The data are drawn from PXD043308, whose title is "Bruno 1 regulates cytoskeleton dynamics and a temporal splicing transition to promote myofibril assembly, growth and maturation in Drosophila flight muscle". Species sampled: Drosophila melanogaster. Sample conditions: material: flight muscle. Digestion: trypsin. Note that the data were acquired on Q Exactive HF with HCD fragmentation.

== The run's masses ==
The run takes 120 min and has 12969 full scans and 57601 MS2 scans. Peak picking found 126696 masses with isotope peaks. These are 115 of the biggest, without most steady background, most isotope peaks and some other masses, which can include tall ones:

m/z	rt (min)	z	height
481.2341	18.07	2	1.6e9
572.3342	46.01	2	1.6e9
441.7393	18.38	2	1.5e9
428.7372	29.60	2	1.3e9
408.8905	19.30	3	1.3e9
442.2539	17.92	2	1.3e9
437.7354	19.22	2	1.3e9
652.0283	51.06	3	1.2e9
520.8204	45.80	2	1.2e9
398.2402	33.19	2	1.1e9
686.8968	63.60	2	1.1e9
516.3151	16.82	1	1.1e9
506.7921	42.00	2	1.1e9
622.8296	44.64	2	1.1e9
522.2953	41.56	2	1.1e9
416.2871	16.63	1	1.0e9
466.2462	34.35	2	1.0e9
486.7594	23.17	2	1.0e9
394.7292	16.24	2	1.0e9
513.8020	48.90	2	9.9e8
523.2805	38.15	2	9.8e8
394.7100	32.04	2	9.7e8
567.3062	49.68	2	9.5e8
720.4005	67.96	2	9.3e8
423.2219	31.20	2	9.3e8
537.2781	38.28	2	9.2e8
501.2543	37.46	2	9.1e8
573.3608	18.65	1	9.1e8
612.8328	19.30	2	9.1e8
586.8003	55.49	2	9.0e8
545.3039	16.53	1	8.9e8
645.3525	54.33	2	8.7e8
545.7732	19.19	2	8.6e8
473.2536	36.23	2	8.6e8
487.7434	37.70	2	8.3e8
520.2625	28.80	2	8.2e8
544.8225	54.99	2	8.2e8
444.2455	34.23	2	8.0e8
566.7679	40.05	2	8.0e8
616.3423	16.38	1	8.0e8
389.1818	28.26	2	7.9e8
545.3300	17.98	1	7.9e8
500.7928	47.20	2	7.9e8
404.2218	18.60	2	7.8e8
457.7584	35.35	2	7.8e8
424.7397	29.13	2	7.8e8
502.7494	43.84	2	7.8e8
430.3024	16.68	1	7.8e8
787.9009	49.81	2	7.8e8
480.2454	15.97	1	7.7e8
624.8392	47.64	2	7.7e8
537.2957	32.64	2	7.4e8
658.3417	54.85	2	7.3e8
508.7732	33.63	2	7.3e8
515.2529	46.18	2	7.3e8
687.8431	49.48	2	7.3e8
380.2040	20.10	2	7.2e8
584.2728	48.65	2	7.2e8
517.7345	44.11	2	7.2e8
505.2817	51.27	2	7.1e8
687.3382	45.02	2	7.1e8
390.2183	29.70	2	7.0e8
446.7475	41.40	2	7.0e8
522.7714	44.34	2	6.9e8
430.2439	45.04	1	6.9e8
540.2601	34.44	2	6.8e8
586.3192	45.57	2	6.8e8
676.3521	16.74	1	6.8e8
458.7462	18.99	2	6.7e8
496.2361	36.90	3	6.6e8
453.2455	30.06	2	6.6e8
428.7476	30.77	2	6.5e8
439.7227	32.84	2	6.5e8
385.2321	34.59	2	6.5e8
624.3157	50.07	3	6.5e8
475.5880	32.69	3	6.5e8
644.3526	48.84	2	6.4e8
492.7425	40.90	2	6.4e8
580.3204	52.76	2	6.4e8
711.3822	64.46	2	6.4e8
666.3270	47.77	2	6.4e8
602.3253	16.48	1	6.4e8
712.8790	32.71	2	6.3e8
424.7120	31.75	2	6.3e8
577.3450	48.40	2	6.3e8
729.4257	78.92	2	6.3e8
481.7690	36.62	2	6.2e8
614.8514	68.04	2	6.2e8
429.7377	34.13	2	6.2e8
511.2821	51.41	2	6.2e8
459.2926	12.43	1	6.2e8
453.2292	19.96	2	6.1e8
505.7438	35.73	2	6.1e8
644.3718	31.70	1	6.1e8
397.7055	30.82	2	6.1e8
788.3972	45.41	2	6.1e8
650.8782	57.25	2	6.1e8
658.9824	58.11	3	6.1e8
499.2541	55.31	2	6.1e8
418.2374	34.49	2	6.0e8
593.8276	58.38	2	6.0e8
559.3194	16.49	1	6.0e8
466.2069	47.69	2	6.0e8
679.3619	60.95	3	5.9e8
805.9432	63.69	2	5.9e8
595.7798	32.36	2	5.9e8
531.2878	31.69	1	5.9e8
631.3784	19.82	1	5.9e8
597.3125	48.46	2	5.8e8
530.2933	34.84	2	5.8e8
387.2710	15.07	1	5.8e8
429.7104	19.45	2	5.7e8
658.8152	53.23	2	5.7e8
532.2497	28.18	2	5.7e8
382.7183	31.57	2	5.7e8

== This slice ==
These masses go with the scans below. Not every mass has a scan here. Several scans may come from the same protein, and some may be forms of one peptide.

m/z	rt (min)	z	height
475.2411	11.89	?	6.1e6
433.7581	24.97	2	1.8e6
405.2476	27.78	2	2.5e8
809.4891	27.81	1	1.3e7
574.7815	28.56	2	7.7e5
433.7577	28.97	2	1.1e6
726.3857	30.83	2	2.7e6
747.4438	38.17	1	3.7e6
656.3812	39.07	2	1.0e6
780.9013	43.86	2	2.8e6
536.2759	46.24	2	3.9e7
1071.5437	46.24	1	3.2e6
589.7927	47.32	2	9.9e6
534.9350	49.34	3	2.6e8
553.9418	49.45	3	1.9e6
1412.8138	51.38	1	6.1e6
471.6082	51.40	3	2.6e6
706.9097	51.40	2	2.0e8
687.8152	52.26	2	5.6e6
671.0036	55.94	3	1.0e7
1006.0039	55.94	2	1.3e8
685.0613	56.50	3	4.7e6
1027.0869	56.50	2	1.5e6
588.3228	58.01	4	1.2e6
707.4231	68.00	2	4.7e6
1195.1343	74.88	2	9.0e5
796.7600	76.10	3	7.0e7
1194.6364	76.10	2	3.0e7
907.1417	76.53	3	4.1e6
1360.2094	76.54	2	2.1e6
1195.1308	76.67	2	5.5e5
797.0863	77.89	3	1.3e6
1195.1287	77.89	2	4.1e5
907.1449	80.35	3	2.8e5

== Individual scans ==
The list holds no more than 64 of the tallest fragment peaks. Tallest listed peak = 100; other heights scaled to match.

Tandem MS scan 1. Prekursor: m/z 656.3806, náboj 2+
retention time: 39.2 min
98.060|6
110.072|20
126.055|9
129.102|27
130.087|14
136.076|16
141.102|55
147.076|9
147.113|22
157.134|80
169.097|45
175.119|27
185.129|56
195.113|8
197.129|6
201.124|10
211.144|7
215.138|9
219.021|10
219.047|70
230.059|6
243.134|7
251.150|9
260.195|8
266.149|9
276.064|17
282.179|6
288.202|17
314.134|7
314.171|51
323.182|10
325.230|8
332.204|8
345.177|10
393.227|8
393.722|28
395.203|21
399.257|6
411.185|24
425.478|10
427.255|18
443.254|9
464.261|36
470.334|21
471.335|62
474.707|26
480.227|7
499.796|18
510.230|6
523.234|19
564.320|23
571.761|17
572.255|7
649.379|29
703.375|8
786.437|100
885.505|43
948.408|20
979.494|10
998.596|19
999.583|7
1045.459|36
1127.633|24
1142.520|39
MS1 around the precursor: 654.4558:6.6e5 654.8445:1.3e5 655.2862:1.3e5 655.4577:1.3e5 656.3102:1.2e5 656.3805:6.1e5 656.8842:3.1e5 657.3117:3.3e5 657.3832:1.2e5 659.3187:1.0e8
Peak identities: immonium H 110.07, a2 157.13, y1 175.12, b2 185.13, internal IE-28 215.14, internal IE 243.13, b3 314.17, internal HK(cam) 323.18, y3 393.23, y6^2 393.72, a4 399.26, b4 427.26, y7^2 443.25, y4 464.26, y8^2 499.80, y9^2 564.32, y5 649.38, y6 786.44, y7 885.51, y8 998.60, y9 1127.63
Proposed peptide: AIELVHK(cam)AAFR
Reliability: leaning
Close rivals: none close
Source protein: AT02348p (UQCR-C2, Q9VV75), if the peptide is right

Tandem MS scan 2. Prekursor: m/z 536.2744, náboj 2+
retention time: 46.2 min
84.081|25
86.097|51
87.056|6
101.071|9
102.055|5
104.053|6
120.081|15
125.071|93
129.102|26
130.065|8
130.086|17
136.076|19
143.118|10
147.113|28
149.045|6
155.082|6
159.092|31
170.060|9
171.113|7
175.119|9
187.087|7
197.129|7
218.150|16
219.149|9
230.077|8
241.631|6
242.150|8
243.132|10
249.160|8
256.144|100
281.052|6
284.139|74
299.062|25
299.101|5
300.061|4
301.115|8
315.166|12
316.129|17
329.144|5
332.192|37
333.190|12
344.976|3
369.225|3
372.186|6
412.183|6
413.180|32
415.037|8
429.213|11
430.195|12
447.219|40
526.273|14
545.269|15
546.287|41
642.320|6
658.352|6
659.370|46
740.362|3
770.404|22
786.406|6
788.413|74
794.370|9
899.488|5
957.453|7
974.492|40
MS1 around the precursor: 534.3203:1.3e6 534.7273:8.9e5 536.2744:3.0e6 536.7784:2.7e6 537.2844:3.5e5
Peak identities: immonium K-17 84.08, immonium L/I 86.10, immonium N 87.06, immonium E 102.06, y1-18 129.10, y1-17 130.09, y1 147.11, immonium W 159.09, y2 218.15, internal DN 230.08, internal EL 243.13, a2 256.14, b2 284.14, internal DNA 301.12, y3-17 315.17, internal WE 316.13, internal VDN 329.14, y3 332.19, b3 413.18, y4-18 429.21, y4-17 430.20, y4 447.22, y5 546.29, y6 659.37, b6 740.36, y7-18 770.40, y7 788.41, y8 974.49
Proposed peptide: PWELVDNAK
Reliability: confident
Close rivals: none close
Source protein: AT02348p (UQCR-C2, Q9VV75)

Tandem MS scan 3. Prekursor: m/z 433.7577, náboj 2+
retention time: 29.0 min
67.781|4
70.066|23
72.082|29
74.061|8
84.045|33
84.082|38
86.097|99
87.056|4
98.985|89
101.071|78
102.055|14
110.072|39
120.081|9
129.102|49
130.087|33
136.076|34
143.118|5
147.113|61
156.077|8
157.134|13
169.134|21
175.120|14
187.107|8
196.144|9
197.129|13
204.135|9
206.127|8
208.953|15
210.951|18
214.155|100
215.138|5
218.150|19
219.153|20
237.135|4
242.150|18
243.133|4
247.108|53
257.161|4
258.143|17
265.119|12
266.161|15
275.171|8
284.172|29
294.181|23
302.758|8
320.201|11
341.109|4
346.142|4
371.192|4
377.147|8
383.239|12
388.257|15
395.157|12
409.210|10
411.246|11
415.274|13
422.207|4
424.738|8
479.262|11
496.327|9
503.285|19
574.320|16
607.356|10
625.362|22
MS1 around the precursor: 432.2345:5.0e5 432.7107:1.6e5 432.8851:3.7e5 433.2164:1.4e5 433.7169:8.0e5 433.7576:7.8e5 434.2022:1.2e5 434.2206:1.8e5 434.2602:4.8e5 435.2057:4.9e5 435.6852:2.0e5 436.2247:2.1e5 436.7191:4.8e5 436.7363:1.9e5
Peak identities: immonium V 72.08, immonium E-18 84.05, immonium K-17 84.08, immonium L/I 86.10, a1 101.07, immonium E 102.06, immonium H 110.07, y1-18 129.10, y1-17 130.09, y1 147.11, a2 214.16, internal IE-28 215.14, internal VH 237.14, b2 242.15, internal IE 243.13, y2-18 266.16, y2 284.17, b3 371.19, y3 383.24, internal ELVH 479.26, y4 496.33, y5-18 607.36, y5 625.36
Proposed peptide: (cam)-AIELVHK
Reliability: leaning
Close rivals: none close
Source protein: AT02348p (UQCR-C2, Q9VV75), if the peptide is right

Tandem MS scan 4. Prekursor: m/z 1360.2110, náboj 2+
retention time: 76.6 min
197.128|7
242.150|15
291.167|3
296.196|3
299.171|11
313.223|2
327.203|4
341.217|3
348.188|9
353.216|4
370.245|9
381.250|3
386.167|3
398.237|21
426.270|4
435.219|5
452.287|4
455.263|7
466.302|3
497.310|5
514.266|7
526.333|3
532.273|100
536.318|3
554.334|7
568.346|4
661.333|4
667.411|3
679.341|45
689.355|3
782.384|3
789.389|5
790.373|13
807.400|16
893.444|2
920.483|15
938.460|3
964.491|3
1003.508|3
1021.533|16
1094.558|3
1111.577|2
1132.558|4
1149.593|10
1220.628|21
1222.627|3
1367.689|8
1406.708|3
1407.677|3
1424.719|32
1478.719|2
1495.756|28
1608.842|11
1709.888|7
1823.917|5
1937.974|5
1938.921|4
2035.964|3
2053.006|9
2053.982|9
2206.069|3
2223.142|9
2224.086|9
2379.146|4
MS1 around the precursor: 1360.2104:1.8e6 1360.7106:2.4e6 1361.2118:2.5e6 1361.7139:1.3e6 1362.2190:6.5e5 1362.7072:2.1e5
Peak identities: b3 242.15, y3 291.17, a4 313.22, internal AVVG 327.20, b4 341.22, y4 348.19, a5 370.25, internal PSGGS 386.17, b5 398.24, y5 435.22, b6 497.31, y6-18 514.27, a7 526.33, y6 532.27, b7-18 536.32, b7 554.33, y7-18 661.33, b8 667.41, y7 679.34, y8-18 789.39, y8-17 790.37, y8 807.40, y9 920.48, y10 1021.53, b12-17 1094.56, b12 1111.58, y11-17 1132.56, y11 1149.59, y12 1220.63, y13 1367.69, y14-18 1406.71, y14-17 1407.68, y14 1424.72, y15-17 1478.72, y15 1495.76, y16 1608.84, y17 1709.89, y18 1823.92, y19 1937.97, y20-17 2035.96, y20 2053.01, y22-17 2206.07
Proposed peptide: AAVVGVGIDNNTLAGFAQTLQFPSGGSK
Reliability: confident
Close rivals: none close
Source protein: AT02348p (UQCR-C2, Q9VV75)

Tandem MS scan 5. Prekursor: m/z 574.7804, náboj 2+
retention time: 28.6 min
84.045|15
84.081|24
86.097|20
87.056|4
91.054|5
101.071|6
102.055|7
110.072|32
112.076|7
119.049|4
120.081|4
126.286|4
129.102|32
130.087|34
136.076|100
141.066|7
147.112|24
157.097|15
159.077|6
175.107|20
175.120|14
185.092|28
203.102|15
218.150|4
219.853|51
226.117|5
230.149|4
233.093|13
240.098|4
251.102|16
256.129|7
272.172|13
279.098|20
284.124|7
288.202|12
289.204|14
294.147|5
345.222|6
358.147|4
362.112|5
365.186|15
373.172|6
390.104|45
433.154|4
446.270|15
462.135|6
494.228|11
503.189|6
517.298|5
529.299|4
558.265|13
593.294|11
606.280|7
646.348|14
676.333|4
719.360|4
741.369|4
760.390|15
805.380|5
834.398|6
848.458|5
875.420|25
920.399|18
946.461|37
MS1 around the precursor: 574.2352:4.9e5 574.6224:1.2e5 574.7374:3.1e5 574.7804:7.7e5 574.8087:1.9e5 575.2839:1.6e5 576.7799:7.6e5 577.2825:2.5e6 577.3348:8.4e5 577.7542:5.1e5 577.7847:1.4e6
Peak identities: immonium E-18 84.05, immonium L/I 86.10, immonium N 87.06, immonium E 102.06, a2 175.11, y1 175.12, b2-18 185.09, b2 203.10, b3-18 256.13, y2 288.20, y3 345.22, y4 446.27, y6 646.35, y7 760.39, y8 875.42, y9 946.46
Proposed peptide: TTADNAETGLR
Reliability: confident
Close rivals: none close
Source protein: AT02348p (UQCR-C2, Q9VV75)

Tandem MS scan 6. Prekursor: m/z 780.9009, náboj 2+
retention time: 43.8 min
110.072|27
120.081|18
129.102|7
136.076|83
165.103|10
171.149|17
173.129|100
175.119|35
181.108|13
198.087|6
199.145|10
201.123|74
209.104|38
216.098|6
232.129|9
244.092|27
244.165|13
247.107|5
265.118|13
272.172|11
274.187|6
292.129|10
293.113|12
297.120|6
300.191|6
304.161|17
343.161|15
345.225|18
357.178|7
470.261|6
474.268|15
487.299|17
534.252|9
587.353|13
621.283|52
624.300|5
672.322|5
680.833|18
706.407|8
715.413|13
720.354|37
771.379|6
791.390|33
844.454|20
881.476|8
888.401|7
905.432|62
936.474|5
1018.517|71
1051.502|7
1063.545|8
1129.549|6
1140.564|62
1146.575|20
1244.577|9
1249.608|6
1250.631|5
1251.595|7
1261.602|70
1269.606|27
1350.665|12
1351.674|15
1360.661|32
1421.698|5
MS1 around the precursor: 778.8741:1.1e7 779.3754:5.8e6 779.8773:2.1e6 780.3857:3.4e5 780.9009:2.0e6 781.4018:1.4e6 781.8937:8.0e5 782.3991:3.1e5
Peak identities: internal VV-28 171.15, a2 173.13, y1 175.12, internal VV 199.15, b2 201.12, internal N(deam)Q-28 216.10, internal N(deam)Q 244.09, b3 300.19, y2 304.16, internal VN(deam)Q 343.16, internal N(deam)QL 357.18, y4 534.25, y5 621.28, y12-17^2 672.32, y12^2 680.83, y6 720.35, y7 791.39, y8-17 888.40, y8 905.43, y9 1018.52, y10-17 1129.55, y10 1146.58, y11-17 1244.58, y11 1261.60, y12 1360.66
Proposed peptide: TVVN(deam)QLNAVSTEER
Reliability: confident
Close rivals: none close
Source protein: AT02348p (UQCR-C2, Q9VV75)

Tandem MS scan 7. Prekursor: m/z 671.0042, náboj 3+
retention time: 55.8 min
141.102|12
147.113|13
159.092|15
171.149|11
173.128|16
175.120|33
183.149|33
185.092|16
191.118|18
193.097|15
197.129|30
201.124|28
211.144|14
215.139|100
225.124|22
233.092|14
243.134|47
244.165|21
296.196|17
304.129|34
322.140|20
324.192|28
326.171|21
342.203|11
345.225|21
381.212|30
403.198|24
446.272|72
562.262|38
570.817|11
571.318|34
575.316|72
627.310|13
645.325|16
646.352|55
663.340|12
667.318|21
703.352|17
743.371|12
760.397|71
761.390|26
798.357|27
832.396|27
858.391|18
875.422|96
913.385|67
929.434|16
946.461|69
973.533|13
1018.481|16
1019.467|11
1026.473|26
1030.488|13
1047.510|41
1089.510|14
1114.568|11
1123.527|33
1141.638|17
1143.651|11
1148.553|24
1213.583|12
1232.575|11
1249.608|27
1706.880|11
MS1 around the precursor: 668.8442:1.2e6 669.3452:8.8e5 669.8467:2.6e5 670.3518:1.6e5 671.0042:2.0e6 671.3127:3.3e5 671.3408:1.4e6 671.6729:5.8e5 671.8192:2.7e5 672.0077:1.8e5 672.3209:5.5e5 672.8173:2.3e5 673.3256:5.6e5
Relative to scan 5, this peptide measures about 862.44 Da heavier. Recurring here: scan 5's y1, y3, y4, y6, y7, y8 and y9.
Peak identities: internal TV-28 173.13, y1 175.12, internal TV 201.12, a2 215.14, b2-18 225.12, b2 243.13, b3-18 324.19, b3 342.20, y3 345.23, b4-18 381.21, y4 446.27, y5 575.32, b6-18 645.33, y6 646.35, b6 663.34, y7-17 743.37, y7 760.40, y8-17 858.39, y8 875.42, y9-17 929.43, y9 946.46, y10-17 1030.49, y10 1047.51, y11 1148.55, y12-17 1232.58, y12 1249.61
Proposed peptide: ELVGYTVTTTADNAETGLR
Reliability: confident
Close rivals: none close
Source protein: AT02348p (UQCR-C2, Q9VV75)
Probably mixed in: YSAWEWNEVR, 2+, precursor 670.31. Ions: b3 322.14, y5 703.35, y6 832.40, y7 1018.48, y8 1089.51

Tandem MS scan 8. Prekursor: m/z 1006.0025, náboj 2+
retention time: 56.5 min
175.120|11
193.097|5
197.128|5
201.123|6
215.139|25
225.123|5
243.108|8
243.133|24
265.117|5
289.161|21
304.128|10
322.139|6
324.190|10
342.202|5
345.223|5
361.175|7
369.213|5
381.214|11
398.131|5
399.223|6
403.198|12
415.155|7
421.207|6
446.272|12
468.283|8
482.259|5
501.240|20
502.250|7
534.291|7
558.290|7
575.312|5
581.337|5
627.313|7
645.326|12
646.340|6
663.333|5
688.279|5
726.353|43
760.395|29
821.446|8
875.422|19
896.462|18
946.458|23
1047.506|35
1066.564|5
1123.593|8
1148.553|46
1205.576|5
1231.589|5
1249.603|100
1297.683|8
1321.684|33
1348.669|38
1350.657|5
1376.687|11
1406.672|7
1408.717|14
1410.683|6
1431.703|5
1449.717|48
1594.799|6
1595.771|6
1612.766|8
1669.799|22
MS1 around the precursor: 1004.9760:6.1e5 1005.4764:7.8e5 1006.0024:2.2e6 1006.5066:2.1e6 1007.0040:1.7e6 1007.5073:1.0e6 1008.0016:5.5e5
The same neutral mass as scan 7, at another charge. Recurring here: that scan's y4, y5, y7, y8, y9, y10, y11 and y12.
Peak identities: y1 175.12, internal TV 201.12, a2 215.14, b2-18 225.12, b2 243.13, internal YT 265.12, internal GYT-18 304.13, internal GYT 322.14, b3-18 324.19, b3 342.20, y3 345.22, b4-18 381.21, b4 399.22, internal VGYT 421.21, y4 446.27, y5-17 558.29, y5 575.31, b6-18 645.33, b6 663.33, y7 760.40, y8 875.42, y9 946.46, y10 1047.51, y11 1148.55, y12-18 1231.59, y12 1249.60, y13 1348.67, y14-18 1431.70, y14 1449.72, y15 1612.77, y16 1669.80
Proposed peptide: ELVGYTVTTTADNAETGLR
Reliability: confident
Close rivals: none close
Source protein: AT02348p (UQCR-C2, Q9VV75)

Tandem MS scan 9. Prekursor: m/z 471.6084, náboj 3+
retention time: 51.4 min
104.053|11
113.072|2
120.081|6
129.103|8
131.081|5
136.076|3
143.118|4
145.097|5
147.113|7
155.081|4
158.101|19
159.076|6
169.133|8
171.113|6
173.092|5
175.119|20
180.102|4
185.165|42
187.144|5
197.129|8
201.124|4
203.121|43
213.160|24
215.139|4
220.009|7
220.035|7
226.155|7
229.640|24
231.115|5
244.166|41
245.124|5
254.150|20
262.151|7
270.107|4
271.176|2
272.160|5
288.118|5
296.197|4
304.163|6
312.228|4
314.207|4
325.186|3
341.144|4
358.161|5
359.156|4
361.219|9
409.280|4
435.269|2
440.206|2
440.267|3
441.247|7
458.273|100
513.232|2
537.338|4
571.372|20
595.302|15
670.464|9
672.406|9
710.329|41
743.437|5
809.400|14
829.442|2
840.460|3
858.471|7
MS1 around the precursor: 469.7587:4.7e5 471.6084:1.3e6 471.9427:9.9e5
Peak identities: y1 175.12, a2 185.17, b2 213.16, y4^2 229.64, y2-17 245.12, internal VAT-18 254.15, y2 262.15, internal TAD-18 270.11, internal VAT 272.16, internal TAD 288.12, b3 312.23, internal ATAD 359.16, y3 361.22, y4-17 441.25, y4 458.27, b6-18 537.34, y6 672.41, y7 743.44, y8-18 840.46, y8 858.47
Proposed peptide: LVVATADATLPVSR
Reliability: confident
Close rivals: none close
Source protein: AT02348p (UQCR-C2, Q9VV75)

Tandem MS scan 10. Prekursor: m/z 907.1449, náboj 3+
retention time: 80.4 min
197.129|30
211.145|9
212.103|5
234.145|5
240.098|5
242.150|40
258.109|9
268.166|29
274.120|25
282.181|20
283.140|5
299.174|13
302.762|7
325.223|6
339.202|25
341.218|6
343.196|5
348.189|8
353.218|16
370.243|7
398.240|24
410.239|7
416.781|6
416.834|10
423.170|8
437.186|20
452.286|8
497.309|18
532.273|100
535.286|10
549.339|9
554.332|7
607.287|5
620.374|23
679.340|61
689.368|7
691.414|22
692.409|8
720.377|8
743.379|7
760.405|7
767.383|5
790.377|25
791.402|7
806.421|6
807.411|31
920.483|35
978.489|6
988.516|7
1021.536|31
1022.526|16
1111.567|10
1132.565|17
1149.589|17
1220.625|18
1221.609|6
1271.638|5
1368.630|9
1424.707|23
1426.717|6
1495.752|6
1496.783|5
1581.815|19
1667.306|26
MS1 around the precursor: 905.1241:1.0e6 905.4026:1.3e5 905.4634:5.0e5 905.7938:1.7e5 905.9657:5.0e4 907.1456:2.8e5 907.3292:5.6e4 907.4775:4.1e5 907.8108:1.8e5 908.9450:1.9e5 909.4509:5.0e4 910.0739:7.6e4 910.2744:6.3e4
Same neutral mass as scan 4, at another charge, but 4 min later. The peaks in common include that scan's y6, y7, y9, y10, y11, y12, y14 and y15.
Peak identities: y2 234.15, b3 242.15, b4 341.22, internal QTL 343.20, y4 348.19, a5 370.24, b5 398.24, b6 497.31, y6 532.27, b7 554.33, y7 679.34, y8-17 790.38, y9 920.48, y10 1021.54, b12 1111.57, y11-17 1132.57, y11 1149.59, y12 1220.63, y14 1424.71, y15 1495.75
Proposed peptide: AAVVGVGIDNNTLAGFAQTLQFPSGGSK
Reliability: confident
Close rivals: none close
Source protein: AT02348p (UQCR-C2, Q9VV75)

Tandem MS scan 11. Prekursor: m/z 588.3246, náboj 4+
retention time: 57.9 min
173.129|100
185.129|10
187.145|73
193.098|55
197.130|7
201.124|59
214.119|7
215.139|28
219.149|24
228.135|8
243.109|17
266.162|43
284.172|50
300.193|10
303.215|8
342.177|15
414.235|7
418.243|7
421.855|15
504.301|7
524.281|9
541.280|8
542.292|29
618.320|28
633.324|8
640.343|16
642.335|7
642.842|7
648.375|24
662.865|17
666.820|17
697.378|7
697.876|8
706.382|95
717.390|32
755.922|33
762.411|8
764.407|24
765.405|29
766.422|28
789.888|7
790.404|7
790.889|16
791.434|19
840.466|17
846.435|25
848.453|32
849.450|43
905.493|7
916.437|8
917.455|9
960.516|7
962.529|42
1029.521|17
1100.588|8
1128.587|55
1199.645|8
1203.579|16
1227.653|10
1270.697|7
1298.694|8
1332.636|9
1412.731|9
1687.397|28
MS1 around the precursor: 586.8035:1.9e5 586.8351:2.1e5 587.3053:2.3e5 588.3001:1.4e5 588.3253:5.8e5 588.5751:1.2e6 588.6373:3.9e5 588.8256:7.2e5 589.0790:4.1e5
Peak identities: a2 173.13, b2 201.12, y2-18 266.16, y2 284.17, b3 300.19, internal VNQ 342.18, b4 414.24, b5-18 524.28, b5 542.29, y11^2 662.87, y12-18^2 697.38, y12-18^2 isotope 697.88, y12^2 706.38, y19^3 717.39, y13^2 755.92, y14^2 791.43, b8 840.47, y15^2 848.45, y17-17^2 960.52
Proposed peptide: TVVNQLNAVSTEERAIELVHK
Reliability: confident
Close rivals: none close
Source protein: AT02348p (UQCR-C2, Q9VV75)

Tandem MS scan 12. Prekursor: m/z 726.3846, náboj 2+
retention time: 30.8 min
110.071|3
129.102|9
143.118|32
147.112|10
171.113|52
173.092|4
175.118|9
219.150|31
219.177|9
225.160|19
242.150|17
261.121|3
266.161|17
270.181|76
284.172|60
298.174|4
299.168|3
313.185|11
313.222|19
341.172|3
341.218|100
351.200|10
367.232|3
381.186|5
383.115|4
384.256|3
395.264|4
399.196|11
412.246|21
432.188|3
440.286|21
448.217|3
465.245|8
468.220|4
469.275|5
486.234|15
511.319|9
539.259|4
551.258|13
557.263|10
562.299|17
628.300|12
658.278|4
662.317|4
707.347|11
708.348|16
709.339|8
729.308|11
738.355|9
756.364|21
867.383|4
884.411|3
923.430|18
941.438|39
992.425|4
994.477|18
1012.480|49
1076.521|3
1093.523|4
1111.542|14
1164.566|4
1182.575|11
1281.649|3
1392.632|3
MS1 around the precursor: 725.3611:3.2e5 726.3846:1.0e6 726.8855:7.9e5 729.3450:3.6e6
Peak identities: immonium H 110.07, y1-18 129.10, a2 143.12, y1 147.11, b2 171.11, internal AVA 242.15, y2-18 266.16, b3 270.18, y2 284.17, internal AVAG 299.17, a4 313.22, b4 341.22, y3-18 381.19, y3 399.20, b5 440.29, y4-18 468.22, y4 486.23, b6 511.32, y5-18 539.26, y5 557.26, y6 628.30, y8-18 738.36, y8 756.36, y9-17 867.38, y9 884.41, y10-18 923.43, y10 941.44, y11-18 994.48, y11 1012.48, y12-18 1093.52, y12 1111.54, y13-18 1164.57, y13 1182.58, y14 1281.65
Proposed peptide: AVVAVAGQGAAASN(deam)HK
Reliability: confident
Close rivals: none close
Source protein: AT02348p (UQCR-C2, Q9VV75)

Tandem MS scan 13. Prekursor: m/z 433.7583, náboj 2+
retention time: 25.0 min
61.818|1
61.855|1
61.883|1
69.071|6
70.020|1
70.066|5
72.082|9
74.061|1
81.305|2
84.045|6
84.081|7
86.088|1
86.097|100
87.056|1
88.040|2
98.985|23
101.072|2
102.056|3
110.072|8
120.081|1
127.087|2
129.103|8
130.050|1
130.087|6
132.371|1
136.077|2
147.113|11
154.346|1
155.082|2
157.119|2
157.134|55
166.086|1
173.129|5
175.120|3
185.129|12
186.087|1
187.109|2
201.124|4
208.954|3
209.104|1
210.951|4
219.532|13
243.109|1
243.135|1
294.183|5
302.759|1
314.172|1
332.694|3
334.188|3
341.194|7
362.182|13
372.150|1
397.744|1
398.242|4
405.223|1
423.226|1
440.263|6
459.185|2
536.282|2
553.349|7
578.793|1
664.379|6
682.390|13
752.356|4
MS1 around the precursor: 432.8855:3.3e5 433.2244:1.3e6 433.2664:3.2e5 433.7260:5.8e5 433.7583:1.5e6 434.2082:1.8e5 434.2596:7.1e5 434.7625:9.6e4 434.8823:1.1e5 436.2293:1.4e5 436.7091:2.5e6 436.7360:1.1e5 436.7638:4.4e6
Peak identities: immonium V 72.08, immonium E-18 84.05, immonium K-17 84.08, immonium L/I 86.10, immonium E 102.06, immonium H 110.07, y1-18 129.10, y1-17 130.09, y1 147.11, a2 157.13, b2 185.13, internal IE 243.14, b3 314.17, y5-18^2 332.69, y2 341.19, y6^2 398.24, y3 440.26, internal ELVH(cam) 536.28, y4 553.35, y5-18 664.38, y5 682.39
Proposed peptide: AIELVH(cam)K
Reliability: fairly confident
Close rivals: none close
Source protein: AT02348p (UQCR-C2, Q9VV75)

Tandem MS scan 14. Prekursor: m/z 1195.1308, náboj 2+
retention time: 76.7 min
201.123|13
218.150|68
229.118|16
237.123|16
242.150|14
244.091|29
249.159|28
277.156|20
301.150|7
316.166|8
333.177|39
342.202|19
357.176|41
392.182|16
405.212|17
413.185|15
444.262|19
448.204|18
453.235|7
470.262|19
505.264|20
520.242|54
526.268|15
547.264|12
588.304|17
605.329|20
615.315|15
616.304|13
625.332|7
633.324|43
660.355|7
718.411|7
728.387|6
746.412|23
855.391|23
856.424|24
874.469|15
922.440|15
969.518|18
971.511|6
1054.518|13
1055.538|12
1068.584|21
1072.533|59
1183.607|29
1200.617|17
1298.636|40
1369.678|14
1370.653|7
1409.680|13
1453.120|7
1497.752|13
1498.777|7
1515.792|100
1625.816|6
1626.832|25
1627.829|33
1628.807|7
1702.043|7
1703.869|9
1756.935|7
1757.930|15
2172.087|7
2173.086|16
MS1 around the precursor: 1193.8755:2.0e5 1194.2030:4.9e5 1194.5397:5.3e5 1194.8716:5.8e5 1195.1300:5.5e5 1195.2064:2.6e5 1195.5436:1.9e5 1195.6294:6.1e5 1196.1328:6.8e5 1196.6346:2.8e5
Peak identities: y2-17 201.12, y2 218.15, internal DL 229.12, internal LQ 242.15, internal QD 244.09, a2 249.16, b2 277.16, internal PAF 316.17, y3 333.18, internal DLL 342.20, internal LQD 357.18, b3 405.21, internal PWE 413.19, internal PAFK 444.26, y4 448.20, internal LQDL 470.26, b4 520.24, internal PWEL 526.27, y5 547.26, a5 605.33, b5-18 615.32, b5-17 616.30, internal PWELV 625.33, b5 633.32, y6 660.36, a6 718.41, b6-18 728.39, b6 746.41, b7 874.47, b8 971.51, y9-18 1054.52, y9 1072.53, y10-17 1183.61, y10 1200.62, y13-18 1497.75, y13-17 1498.78, y13 1515.79, y14-18 1625.82, y14-17 1626.83, y14-17 isotope 1627.83, y15 1756.94, y15 isotope 1757.93, b18 2172.09, b18 isotope 2173.09
Proposed peptide: YLQDLLQPAFKPWELVDN(deam)AK
Reliability: confident
Close rivals: none close
Source protein: AT02348p (UQCR-C2, Q9VV75)

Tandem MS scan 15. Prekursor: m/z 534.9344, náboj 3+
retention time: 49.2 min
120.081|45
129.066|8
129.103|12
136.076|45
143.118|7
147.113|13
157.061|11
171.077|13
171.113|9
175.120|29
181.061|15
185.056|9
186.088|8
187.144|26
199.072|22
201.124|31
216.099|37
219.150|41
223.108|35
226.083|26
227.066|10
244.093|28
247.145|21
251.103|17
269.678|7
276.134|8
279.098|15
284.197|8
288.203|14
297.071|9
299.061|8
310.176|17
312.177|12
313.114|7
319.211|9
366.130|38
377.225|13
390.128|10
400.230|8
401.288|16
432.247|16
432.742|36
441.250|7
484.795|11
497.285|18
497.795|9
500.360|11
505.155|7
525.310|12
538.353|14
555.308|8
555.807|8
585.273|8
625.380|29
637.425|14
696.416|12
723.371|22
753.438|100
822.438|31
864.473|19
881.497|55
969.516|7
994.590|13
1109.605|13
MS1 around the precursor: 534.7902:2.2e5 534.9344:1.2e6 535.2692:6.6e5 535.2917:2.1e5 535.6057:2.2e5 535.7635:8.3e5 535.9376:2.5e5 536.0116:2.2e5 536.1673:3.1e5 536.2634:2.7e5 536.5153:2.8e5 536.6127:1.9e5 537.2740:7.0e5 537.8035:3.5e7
Peak identities: internal GA 129.07, immonium Y 136.08, y1 175.12, internal QG 186.09, a2 216.10, internal SY-28 223.11, b2-18 226.08, b2-17 227.07, b2 244.09, internal SY 251.10, y4^2 269.68, internal YD 279.10, y2 288.20, b3-18 313.11, internal SYD 366.13, y7^2 377.23, y3 401.29, y8-18^2 432.25, y8-17^2 432.74, y8^2 441.25, y9^2 497.80, y10^2 555.31, y10^2 isotope 555.81, y5 625.38, y6 696.42, y7 753.44, y8-17 864.47, y8 881.50, y9 994.59, y10 1109.61
Proposed peptide: NESYDIQGASHLLR
Reliability: confident
Close rivals: none close
Source protein: AT02348p (UQCR-C2, Q9VV75)

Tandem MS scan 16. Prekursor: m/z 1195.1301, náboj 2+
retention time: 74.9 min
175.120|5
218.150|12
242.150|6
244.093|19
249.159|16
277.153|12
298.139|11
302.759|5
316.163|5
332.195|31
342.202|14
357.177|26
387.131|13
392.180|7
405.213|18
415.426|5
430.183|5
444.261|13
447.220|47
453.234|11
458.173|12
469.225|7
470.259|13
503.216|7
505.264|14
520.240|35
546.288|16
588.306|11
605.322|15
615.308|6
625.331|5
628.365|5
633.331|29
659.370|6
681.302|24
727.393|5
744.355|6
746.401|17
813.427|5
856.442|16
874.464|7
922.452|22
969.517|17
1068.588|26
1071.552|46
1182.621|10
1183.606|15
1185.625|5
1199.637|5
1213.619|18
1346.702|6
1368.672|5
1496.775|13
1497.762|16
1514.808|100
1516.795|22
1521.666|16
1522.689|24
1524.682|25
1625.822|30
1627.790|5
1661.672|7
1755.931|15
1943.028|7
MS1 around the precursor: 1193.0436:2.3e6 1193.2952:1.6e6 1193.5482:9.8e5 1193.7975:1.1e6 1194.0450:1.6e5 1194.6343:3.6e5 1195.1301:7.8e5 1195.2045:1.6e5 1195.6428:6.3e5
Peak identities: y2 218.15, internal LQ 242.15, internal QD 244.09, a2 249.16, b2 277.15, internal PAF 316.16, y3 332.20, internal DLL 342.20, internal LQD 357.18, b3 405.21, internal PAFK 444.26, y4 447.22, internal LQDL 470.26, b4-17 503.22, b4 520.24, y5 546.29, b5-18 615.31, internal PWELV 625.33, b5 633.33, y6 659.37, internal PAFKPW 727.39, b6 746.40, y14-17^2 813.43, b7-18 856.44, b7 874.46, y9 1071.55, y10-17 1182.62, p-18^2 1185.63, y10 1199.64, y11 1346.70, y13-18 1496.78, y13-17 1497.76, y13 1514.81, y14-17 1625.82, y15 1755.93
Proposed peptide: YLQDLLQPAFKPWELVDNAK at M+1
Reliability: fairly confident
Close rivals: none close
Source protein: AT02348p (UQCR-C2, Q9VV75)

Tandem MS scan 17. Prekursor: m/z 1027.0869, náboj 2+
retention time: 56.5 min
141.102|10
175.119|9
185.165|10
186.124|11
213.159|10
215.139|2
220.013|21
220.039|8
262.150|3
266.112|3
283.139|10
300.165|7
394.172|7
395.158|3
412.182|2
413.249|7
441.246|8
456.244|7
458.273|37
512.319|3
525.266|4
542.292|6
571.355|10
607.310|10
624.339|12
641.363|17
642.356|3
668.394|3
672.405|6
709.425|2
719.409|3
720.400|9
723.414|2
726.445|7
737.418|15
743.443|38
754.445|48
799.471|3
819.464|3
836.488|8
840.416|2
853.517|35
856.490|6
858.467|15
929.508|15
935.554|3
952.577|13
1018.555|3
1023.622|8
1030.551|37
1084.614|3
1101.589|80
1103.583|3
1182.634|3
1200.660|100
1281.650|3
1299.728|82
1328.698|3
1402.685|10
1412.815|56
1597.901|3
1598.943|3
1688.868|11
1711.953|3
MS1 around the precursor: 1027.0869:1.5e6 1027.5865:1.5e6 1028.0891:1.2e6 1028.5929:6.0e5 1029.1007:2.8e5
Relative to scan 9, this peptide measures about 640.36 Da heavier. The peaks in common include scan 9's y1, y2, y4, y6, y7 and y8. Shifted by that mass: scan 9's b2 to 853.52 (b7 here), b3 to 952.58 (b8 here).
Peak identities: y1 175.12, a2 185.17, b2 213.16, internal TL 215.14, y2 262.15, internal NK(cam) 300.17, internal NK(cam)L 413.25, y4-17 441.25, b4 456.24, y4 458.27, b9^2 512.32, y11-18^2 542.29, y5 571.36, b5-17 624.34, b5 641.36, y6 672.41, b6-17 737.42, y7 743.44, b6 754.45, y15^2 799.47, b7-17 836.49, b7 853.52, y16^2 856.49, y8 858.47, y9 929.51, b8-17 935.55, b8 952.58, b9 1023.62, y10 1030.55, y11 1101.59, y12-18 1182.63, y12 1200.66, y13 1299.73, y14 1412.82, y16 1711.95
Proposed peptide: VLENK(cam)LVVATADATLPVSR
Reliability: fairly confident
Close rivals: none close
Source protein: AT02348p (UQCR-C2, Q9VV75)

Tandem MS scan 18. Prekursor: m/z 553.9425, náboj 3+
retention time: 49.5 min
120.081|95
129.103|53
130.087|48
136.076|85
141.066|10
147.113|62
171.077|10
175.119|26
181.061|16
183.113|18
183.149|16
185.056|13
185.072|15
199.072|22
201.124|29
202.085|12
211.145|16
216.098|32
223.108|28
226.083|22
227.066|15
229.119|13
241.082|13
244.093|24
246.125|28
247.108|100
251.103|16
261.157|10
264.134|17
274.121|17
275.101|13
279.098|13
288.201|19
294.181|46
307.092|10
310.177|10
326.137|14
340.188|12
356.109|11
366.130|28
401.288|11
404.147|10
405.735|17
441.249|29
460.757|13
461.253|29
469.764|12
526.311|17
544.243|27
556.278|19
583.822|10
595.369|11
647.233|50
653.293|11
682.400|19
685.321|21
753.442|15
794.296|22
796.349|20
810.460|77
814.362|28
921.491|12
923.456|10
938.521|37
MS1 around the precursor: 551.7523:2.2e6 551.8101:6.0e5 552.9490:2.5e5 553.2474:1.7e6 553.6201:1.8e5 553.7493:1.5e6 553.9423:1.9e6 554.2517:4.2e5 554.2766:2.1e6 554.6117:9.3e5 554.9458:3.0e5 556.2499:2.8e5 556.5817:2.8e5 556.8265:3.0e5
Relative to scan 15, this peptide measures about 57.02 Da heavier. Shared peaks include scan 15's b2, y1, y2 and y3. Moved by the same mass, divided by the ion's charge: scan 15's y5 to 682.40, y6 to 753.44, y7 to 810.46, y7^2 to 405.74, y8 to 938.52.
Peak identities: immonium Y 136.08, y1 175.12, a2 216.10, b2-18 226.08, b2-17 227.07, b2 244.09, y2 288.20, internal SYD 366.13, y3 401.29, y7^2 405.74, y8-18^2 460.76, y8-17^2 461.25, y8^2 469.76, y9^2 526.31, y10^2 583.82, y4 595.37, y5 682.40, y6 753.44, y7 810.46, y8-17 921.49, y8 938.52
Proposed peptide: NESYDIQGASH(cam)LLR
Reliability: fairly confident
Close rivals: none close
Source protein: AT02348p (UQCR-C2, Q9VV75)

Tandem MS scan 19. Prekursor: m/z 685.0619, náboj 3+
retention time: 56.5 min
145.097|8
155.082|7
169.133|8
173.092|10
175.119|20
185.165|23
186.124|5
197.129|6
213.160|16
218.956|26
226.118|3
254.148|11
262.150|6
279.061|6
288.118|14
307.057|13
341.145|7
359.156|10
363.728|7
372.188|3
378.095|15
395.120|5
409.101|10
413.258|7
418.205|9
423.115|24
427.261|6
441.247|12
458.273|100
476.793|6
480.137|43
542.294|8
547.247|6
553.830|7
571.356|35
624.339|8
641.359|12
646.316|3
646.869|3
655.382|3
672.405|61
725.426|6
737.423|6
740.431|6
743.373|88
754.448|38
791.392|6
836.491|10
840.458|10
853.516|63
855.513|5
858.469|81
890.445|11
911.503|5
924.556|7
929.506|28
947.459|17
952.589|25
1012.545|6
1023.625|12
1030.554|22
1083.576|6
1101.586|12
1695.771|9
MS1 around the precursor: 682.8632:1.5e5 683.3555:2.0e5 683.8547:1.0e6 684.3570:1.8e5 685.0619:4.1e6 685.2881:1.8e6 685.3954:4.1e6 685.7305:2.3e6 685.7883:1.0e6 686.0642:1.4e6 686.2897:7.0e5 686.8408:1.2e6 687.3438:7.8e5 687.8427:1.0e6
Same neutral mass as scan 17, in a different charge state and at about the same time. Shared peaks include that scan's y2, y4, y5, y6, y8, y9, y10 and y11.
Peak identities: internal AT-28 145.10, internal AT-18 155.08, internal PV-28 169.13, internal AT 173.09, y1 175.12, a2 185.17, internal PV 197.13, b2 213.16, y2 262.15, internal TAD 288.12, internal ATAD 359.16, b7^2 427.26, y4-17 441.25, y4 458.27, b8^2 476.79, y11-18^2 542.29, b10-18^2 553.83, y5 571.36, b5-17 624.34, b5 641.36, b12-18^2 646.87, y6-17 655.38, y6 672.41, y7-18 725.43, b6-17 737.42, b6 754.45, b7-17 836.49, y8-18 840.46, b7 853.52, y8 858.47, y9-18 911.50, y9 929.51, b8 952.59, y10-18 1012.55, b9 1023.63, y10 1030.55, y11-18 1083.58, y11 1101.59
Proposed peptide: VLENK(cam)LVVATADATLPVSR
Reliability: leaning
Close rivals: VLE(cam)NKLVVATADATLPVSR - doubtful
The peaks do not settle the modification site.
Source protein: AT02348p (UQCR-C2, Q9VV75), if the peptide is right

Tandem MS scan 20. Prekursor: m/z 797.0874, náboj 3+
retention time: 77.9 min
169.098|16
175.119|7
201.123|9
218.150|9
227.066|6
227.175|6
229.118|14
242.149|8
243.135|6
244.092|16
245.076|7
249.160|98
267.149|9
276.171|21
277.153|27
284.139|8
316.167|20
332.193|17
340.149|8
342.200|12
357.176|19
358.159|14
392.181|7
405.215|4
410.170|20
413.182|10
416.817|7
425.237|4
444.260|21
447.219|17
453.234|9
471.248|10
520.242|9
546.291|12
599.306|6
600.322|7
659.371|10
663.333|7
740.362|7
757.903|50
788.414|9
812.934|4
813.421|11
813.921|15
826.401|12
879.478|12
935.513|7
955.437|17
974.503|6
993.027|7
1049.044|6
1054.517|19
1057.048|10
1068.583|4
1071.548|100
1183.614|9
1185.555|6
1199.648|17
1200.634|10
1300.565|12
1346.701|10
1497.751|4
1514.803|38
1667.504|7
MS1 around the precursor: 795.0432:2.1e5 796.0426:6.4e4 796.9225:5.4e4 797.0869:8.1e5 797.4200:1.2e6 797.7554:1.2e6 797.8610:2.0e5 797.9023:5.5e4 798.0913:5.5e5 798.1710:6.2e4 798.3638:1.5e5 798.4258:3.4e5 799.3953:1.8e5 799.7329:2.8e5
The same neutral mass as scan 14, at another charge. A modification may sit on another residue here, which would move the fragments between the two sites. The peaks in common include scan 14's b2, b3, b4 and y2.
Peak identities: internal PA 169.10, y2-17 201.12, y2 218.15, internal LL 227.18, internal DL 229.12, internal LQ 242.15, internal LQ(deam) 243.14, internal QD 244.09, a2 249.16, internal FK 276.17, b2 277.15, internal PW 284.14, internal PAF 316.17, y3 332.19, internal DLL 342.20, internal LQD 357.18, b3 405.22, internal PWE 413.18, internal PAFK 444.26, y4 447.22, internal DLLQ(deam) 471.25, b4 520.24, y5 546.29, y10^2 600.32, y6 659.37, internal PWELVD 740.36, y13^2 757.90, y7 788.41, y14-18^2 813.42, y14-17^2 813.92, y16^2 935.51, y8 974.50, y17^2 993.03, y9-17 1054.52, y18^2 1057.05, y9 1071.55, y10 1199.65, y11 1346.70, y13-17 1497.75, y13 1514.80
Proposed peptide: YLQDLLQ(deam)PAFKPWELVDNAK
Reliability: fairly confident
Close rivals: none close
Source protein: AT02348p (UQCR-C2, Q9VV75)

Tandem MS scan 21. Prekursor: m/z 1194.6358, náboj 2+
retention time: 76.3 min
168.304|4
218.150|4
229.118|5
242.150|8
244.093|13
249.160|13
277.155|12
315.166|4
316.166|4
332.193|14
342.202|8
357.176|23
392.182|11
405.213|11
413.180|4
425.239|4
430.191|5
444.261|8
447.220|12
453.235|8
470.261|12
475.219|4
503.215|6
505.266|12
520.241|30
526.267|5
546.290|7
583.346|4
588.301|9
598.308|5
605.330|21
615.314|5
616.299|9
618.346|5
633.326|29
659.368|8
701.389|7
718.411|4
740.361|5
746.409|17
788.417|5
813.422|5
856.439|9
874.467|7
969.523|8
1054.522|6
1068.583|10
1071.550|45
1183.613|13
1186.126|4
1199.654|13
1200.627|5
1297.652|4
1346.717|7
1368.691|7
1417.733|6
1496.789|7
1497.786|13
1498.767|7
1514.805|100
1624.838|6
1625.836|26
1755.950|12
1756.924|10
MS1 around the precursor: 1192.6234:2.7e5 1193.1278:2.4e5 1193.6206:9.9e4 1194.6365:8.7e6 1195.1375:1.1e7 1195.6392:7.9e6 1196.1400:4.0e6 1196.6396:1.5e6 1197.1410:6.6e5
Relative to scan 20, the neutral mass is about 0.98 Da lighter. Shared peaks include that scan's y4, y5, y6, y7, y9, y10, y11 and y13.
Peak identities: y2 218.15, internal DL 229.12, internal LQ 242.15, internal QD 244.09, a2 249.16, b2 277.16, y3-17 315.17, internal PAF 316.17, y3 332.19, internal DLL 342.20, internal LQD 357.18, b3 405.21, internal PWE 413.18, y4-17 430.19, internal PAFK 444.26, y4 447.22, internal LQDL 470.26, b4-17 503.22, b4 520.24, internal PWEL 526.27, y5 546.29, a5 605.33, b5-18 615.31, b5-17 616.30, b5 633.33, y6 659.37, a6 718.41, internal PWELVD 740.36, b6 746.41, y7 788.42, y14-17^2 813.42, b7 874.47, y9-17 1054.52, y9 1071.55, p-17^2 1186.13, y10 1199.65, y11 1346.72, y13-18 1496.79, y13-17 1497.79, y13 1514.81, y14-18 1624.84, y14-17 1625.84, y15 1755.95
Proposed peptide: YLQDLLQPAFKPWELVDNAK
Reliability: confident
Close rivals: none close
Source protein: AT02348p (UQCR-C2, Q9VV75)

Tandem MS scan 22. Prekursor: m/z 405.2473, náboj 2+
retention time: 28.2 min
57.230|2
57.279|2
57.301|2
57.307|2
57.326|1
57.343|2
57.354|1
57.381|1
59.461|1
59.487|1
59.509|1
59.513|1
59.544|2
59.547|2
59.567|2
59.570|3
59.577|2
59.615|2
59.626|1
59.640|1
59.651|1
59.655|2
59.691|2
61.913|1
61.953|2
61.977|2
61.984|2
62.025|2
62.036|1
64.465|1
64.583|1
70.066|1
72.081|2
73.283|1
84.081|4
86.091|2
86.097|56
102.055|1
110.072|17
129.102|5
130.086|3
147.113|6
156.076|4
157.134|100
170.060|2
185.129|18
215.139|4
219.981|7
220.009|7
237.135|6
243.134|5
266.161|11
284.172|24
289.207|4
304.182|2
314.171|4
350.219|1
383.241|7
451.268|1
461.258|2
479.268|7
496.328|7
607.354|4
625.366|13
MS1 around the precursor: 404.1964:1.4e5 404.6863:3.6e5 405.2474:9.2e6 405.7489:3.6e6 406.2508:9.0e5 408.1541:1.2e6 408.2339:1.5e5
Relative to scan 13, the neutral mass is about 57.02 Da lighter. Shared peaks include scan 13's b2, b3 and y1. Moved by the same mass: scan 13's y2 to 284.17, y3 to 383.24, y4 to 496.33, y5 to 625.37.
Peak identities: immonium V 72.08, immonium K-17 84.08, immonium L/I 86.10, immonium E 102.06, immonium H 110.07, y1-18 129.10, y1-17 130.09, y1 147.11, a2 157.13, b2 185.13, internal IE-28 215.14, internal VH 237.14, internal IE 243.13, y2-18 266.16, y2 284.17, y5-18^2 304.18, b3 314.17, internal LVH 350.22, y3 383.24, y4 496.33, y5-18 607.35, y5 625.37
Proposed peptide: AIELVHK
Reliability: confident
Close rivals: none close
Source protein: AT02348p (UQCR-C2, Q9VV75)

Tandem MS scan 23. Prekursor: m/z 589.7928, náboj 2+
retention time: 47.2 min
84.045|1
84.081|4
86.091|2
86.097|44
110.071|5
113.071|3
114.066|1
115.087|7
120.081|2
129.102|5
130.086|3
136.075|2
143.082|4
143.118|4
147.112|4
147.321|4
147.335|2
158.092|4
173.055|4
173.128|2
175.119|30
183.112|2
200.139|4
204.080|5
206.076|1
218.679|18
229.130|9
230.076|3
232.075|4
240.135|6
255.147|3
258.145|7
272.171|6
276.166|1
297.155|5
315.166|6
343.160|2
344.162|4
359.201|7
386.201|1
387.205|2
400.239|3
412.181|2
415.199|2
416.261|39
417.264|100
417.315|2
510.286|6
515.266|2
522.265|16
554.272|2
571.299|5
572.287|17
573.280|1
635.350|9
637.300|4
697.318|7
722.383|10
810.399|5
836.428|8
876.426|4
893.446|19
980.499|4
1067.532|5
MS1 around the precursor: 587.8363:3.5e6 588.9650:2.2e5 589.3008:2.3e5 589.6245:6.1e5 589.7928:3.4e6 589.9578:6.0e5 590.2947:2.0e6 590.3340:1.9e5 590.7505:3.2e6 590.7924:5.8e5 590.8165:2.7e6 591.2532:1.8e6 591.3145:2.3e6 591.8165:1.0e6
Peak identities: immonium L/I 86.10, immonium Y 136.08, y1-17 158.09, b2 173.06, y1 175.12, y2-17 255.15, a3 258.15, y2 272.17, a4 315.17, b4 343.16, y3 359.20, y4 522.27, y5 635.35, y6 722.38, y7 836.43, y8-17 876.43, y8 893.45
Proposed peptide: N(deam)GLGNSIYSPR
Reliability: confident
Close rivals: none close
Source protein: AT02348p (UQCR-C2, Q9VV75)

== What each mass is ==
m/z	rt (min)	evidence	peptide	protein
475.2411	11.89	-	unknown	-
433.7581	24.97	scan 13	AIELVH(cam)K	UQCR-C2
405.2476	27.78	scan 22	AIELVHK	UQCR-C2
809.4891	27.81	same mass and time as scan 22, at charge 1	AIELVHK	UQCR-C2
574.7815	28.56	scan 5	TTADNAETGLR	UQCR-C2
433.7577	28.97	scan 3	(cam)-AIELVHK (uncertain)	UQCR-C2, if the peptide is right
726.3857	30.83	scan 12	AVVAVAGQGAAASN(deam)HK	UQCR-C2
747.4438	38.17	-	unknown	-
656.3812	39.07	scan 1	AIELVHK(cam)AAFR (uncertain)	UQCR-C2, if the peptide is right
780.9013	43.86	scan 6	TVVN(deam)QLNAVSTEER	UQCR-C2
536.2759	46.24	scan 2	PWELVDNAK	UQCR-C2
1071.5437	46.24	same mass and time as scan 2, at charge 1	PWELVDNAK	UQCR-C2
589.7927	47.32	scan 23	N(deam)GLGNSIYSPR	UQCR-C2
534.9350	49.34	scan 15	NESYDIQGASHLLR	UQCR-C2
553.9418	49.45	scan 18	NESYDIQGASH(cam)LLR	UQCR-C2
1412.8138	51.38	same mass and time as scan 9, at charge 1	LVVATADATLPVSR	UQCR-C2
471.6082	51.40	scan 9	LVVATADATLPVSR	UQCR-C2
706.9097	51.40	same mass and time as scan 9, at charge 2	LVVATADATLPVSR	UQCR-C2
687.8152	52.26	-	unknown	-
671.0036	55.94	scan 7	ELVGYTVTTTADNAETGLR	UQCR-C2
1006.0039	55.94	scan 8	ELVGYTVTTTADNAETGLR	UQCR-C2
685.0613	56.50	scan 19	VLENK(cam)LVVATADATLPVSR (uncertain)	UQCR-C2, if the peptide is right
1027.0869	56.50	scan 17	VLENK(cam)LVVATADATLPVSR	UQCR-C2
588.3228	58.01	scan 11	TVVNQLNAVSTEERAIELVHK	UQCR-C2
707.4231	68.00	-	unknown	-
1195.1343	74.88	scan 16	YLQDLLQPAFKPWELVDNAK at M+1	UQCR-C2
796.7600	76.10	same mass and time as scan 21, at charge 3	YLQDLLQPAFKPWELVDNAK	UQCR-C2
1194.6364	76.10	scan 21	YLQDLLQPAFKPWELVDNAK	UQCR-C2
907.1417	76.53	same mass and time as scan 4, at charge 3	AAVVGVGIDNNTLAGFAQTLQFPSGGSK	UQCR-C2
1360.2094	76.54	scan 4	AAVVGVGIDNNTLAGFAQTLQFPSGGSK	UQCR-C2
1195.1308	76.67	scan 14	YLQDLLQPAFKPWELVDN(deam)AK	UQCR-C2
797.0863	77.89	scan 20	YLQDLLQ(deam)PAFKPWELVDNAK	UQCR-C2
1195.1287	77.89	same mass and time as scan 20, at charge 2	YLQDLLQ(deam)PAFKPWELVDNAK	UQCR-C2
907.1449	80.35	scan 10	AAVVGVGIDNNTLAGFAQTLQFPSGGSK	UQCR-C2

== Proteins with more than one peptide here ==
- Scans 2, 4, 5, 6, 7, 8, 9, 10, 11, 12, 13, 14, 15, 16, 17, 18, 20, 21, 22 and 23: 13 peptides of AT02348p (UQCR-C2, Q9VV75). These scans cover residues 36-54, 65-78, 111-170, 175-185, 209-236 and 256-271 of its 440 residues. Scans 1, 3 and 19 may belong here too.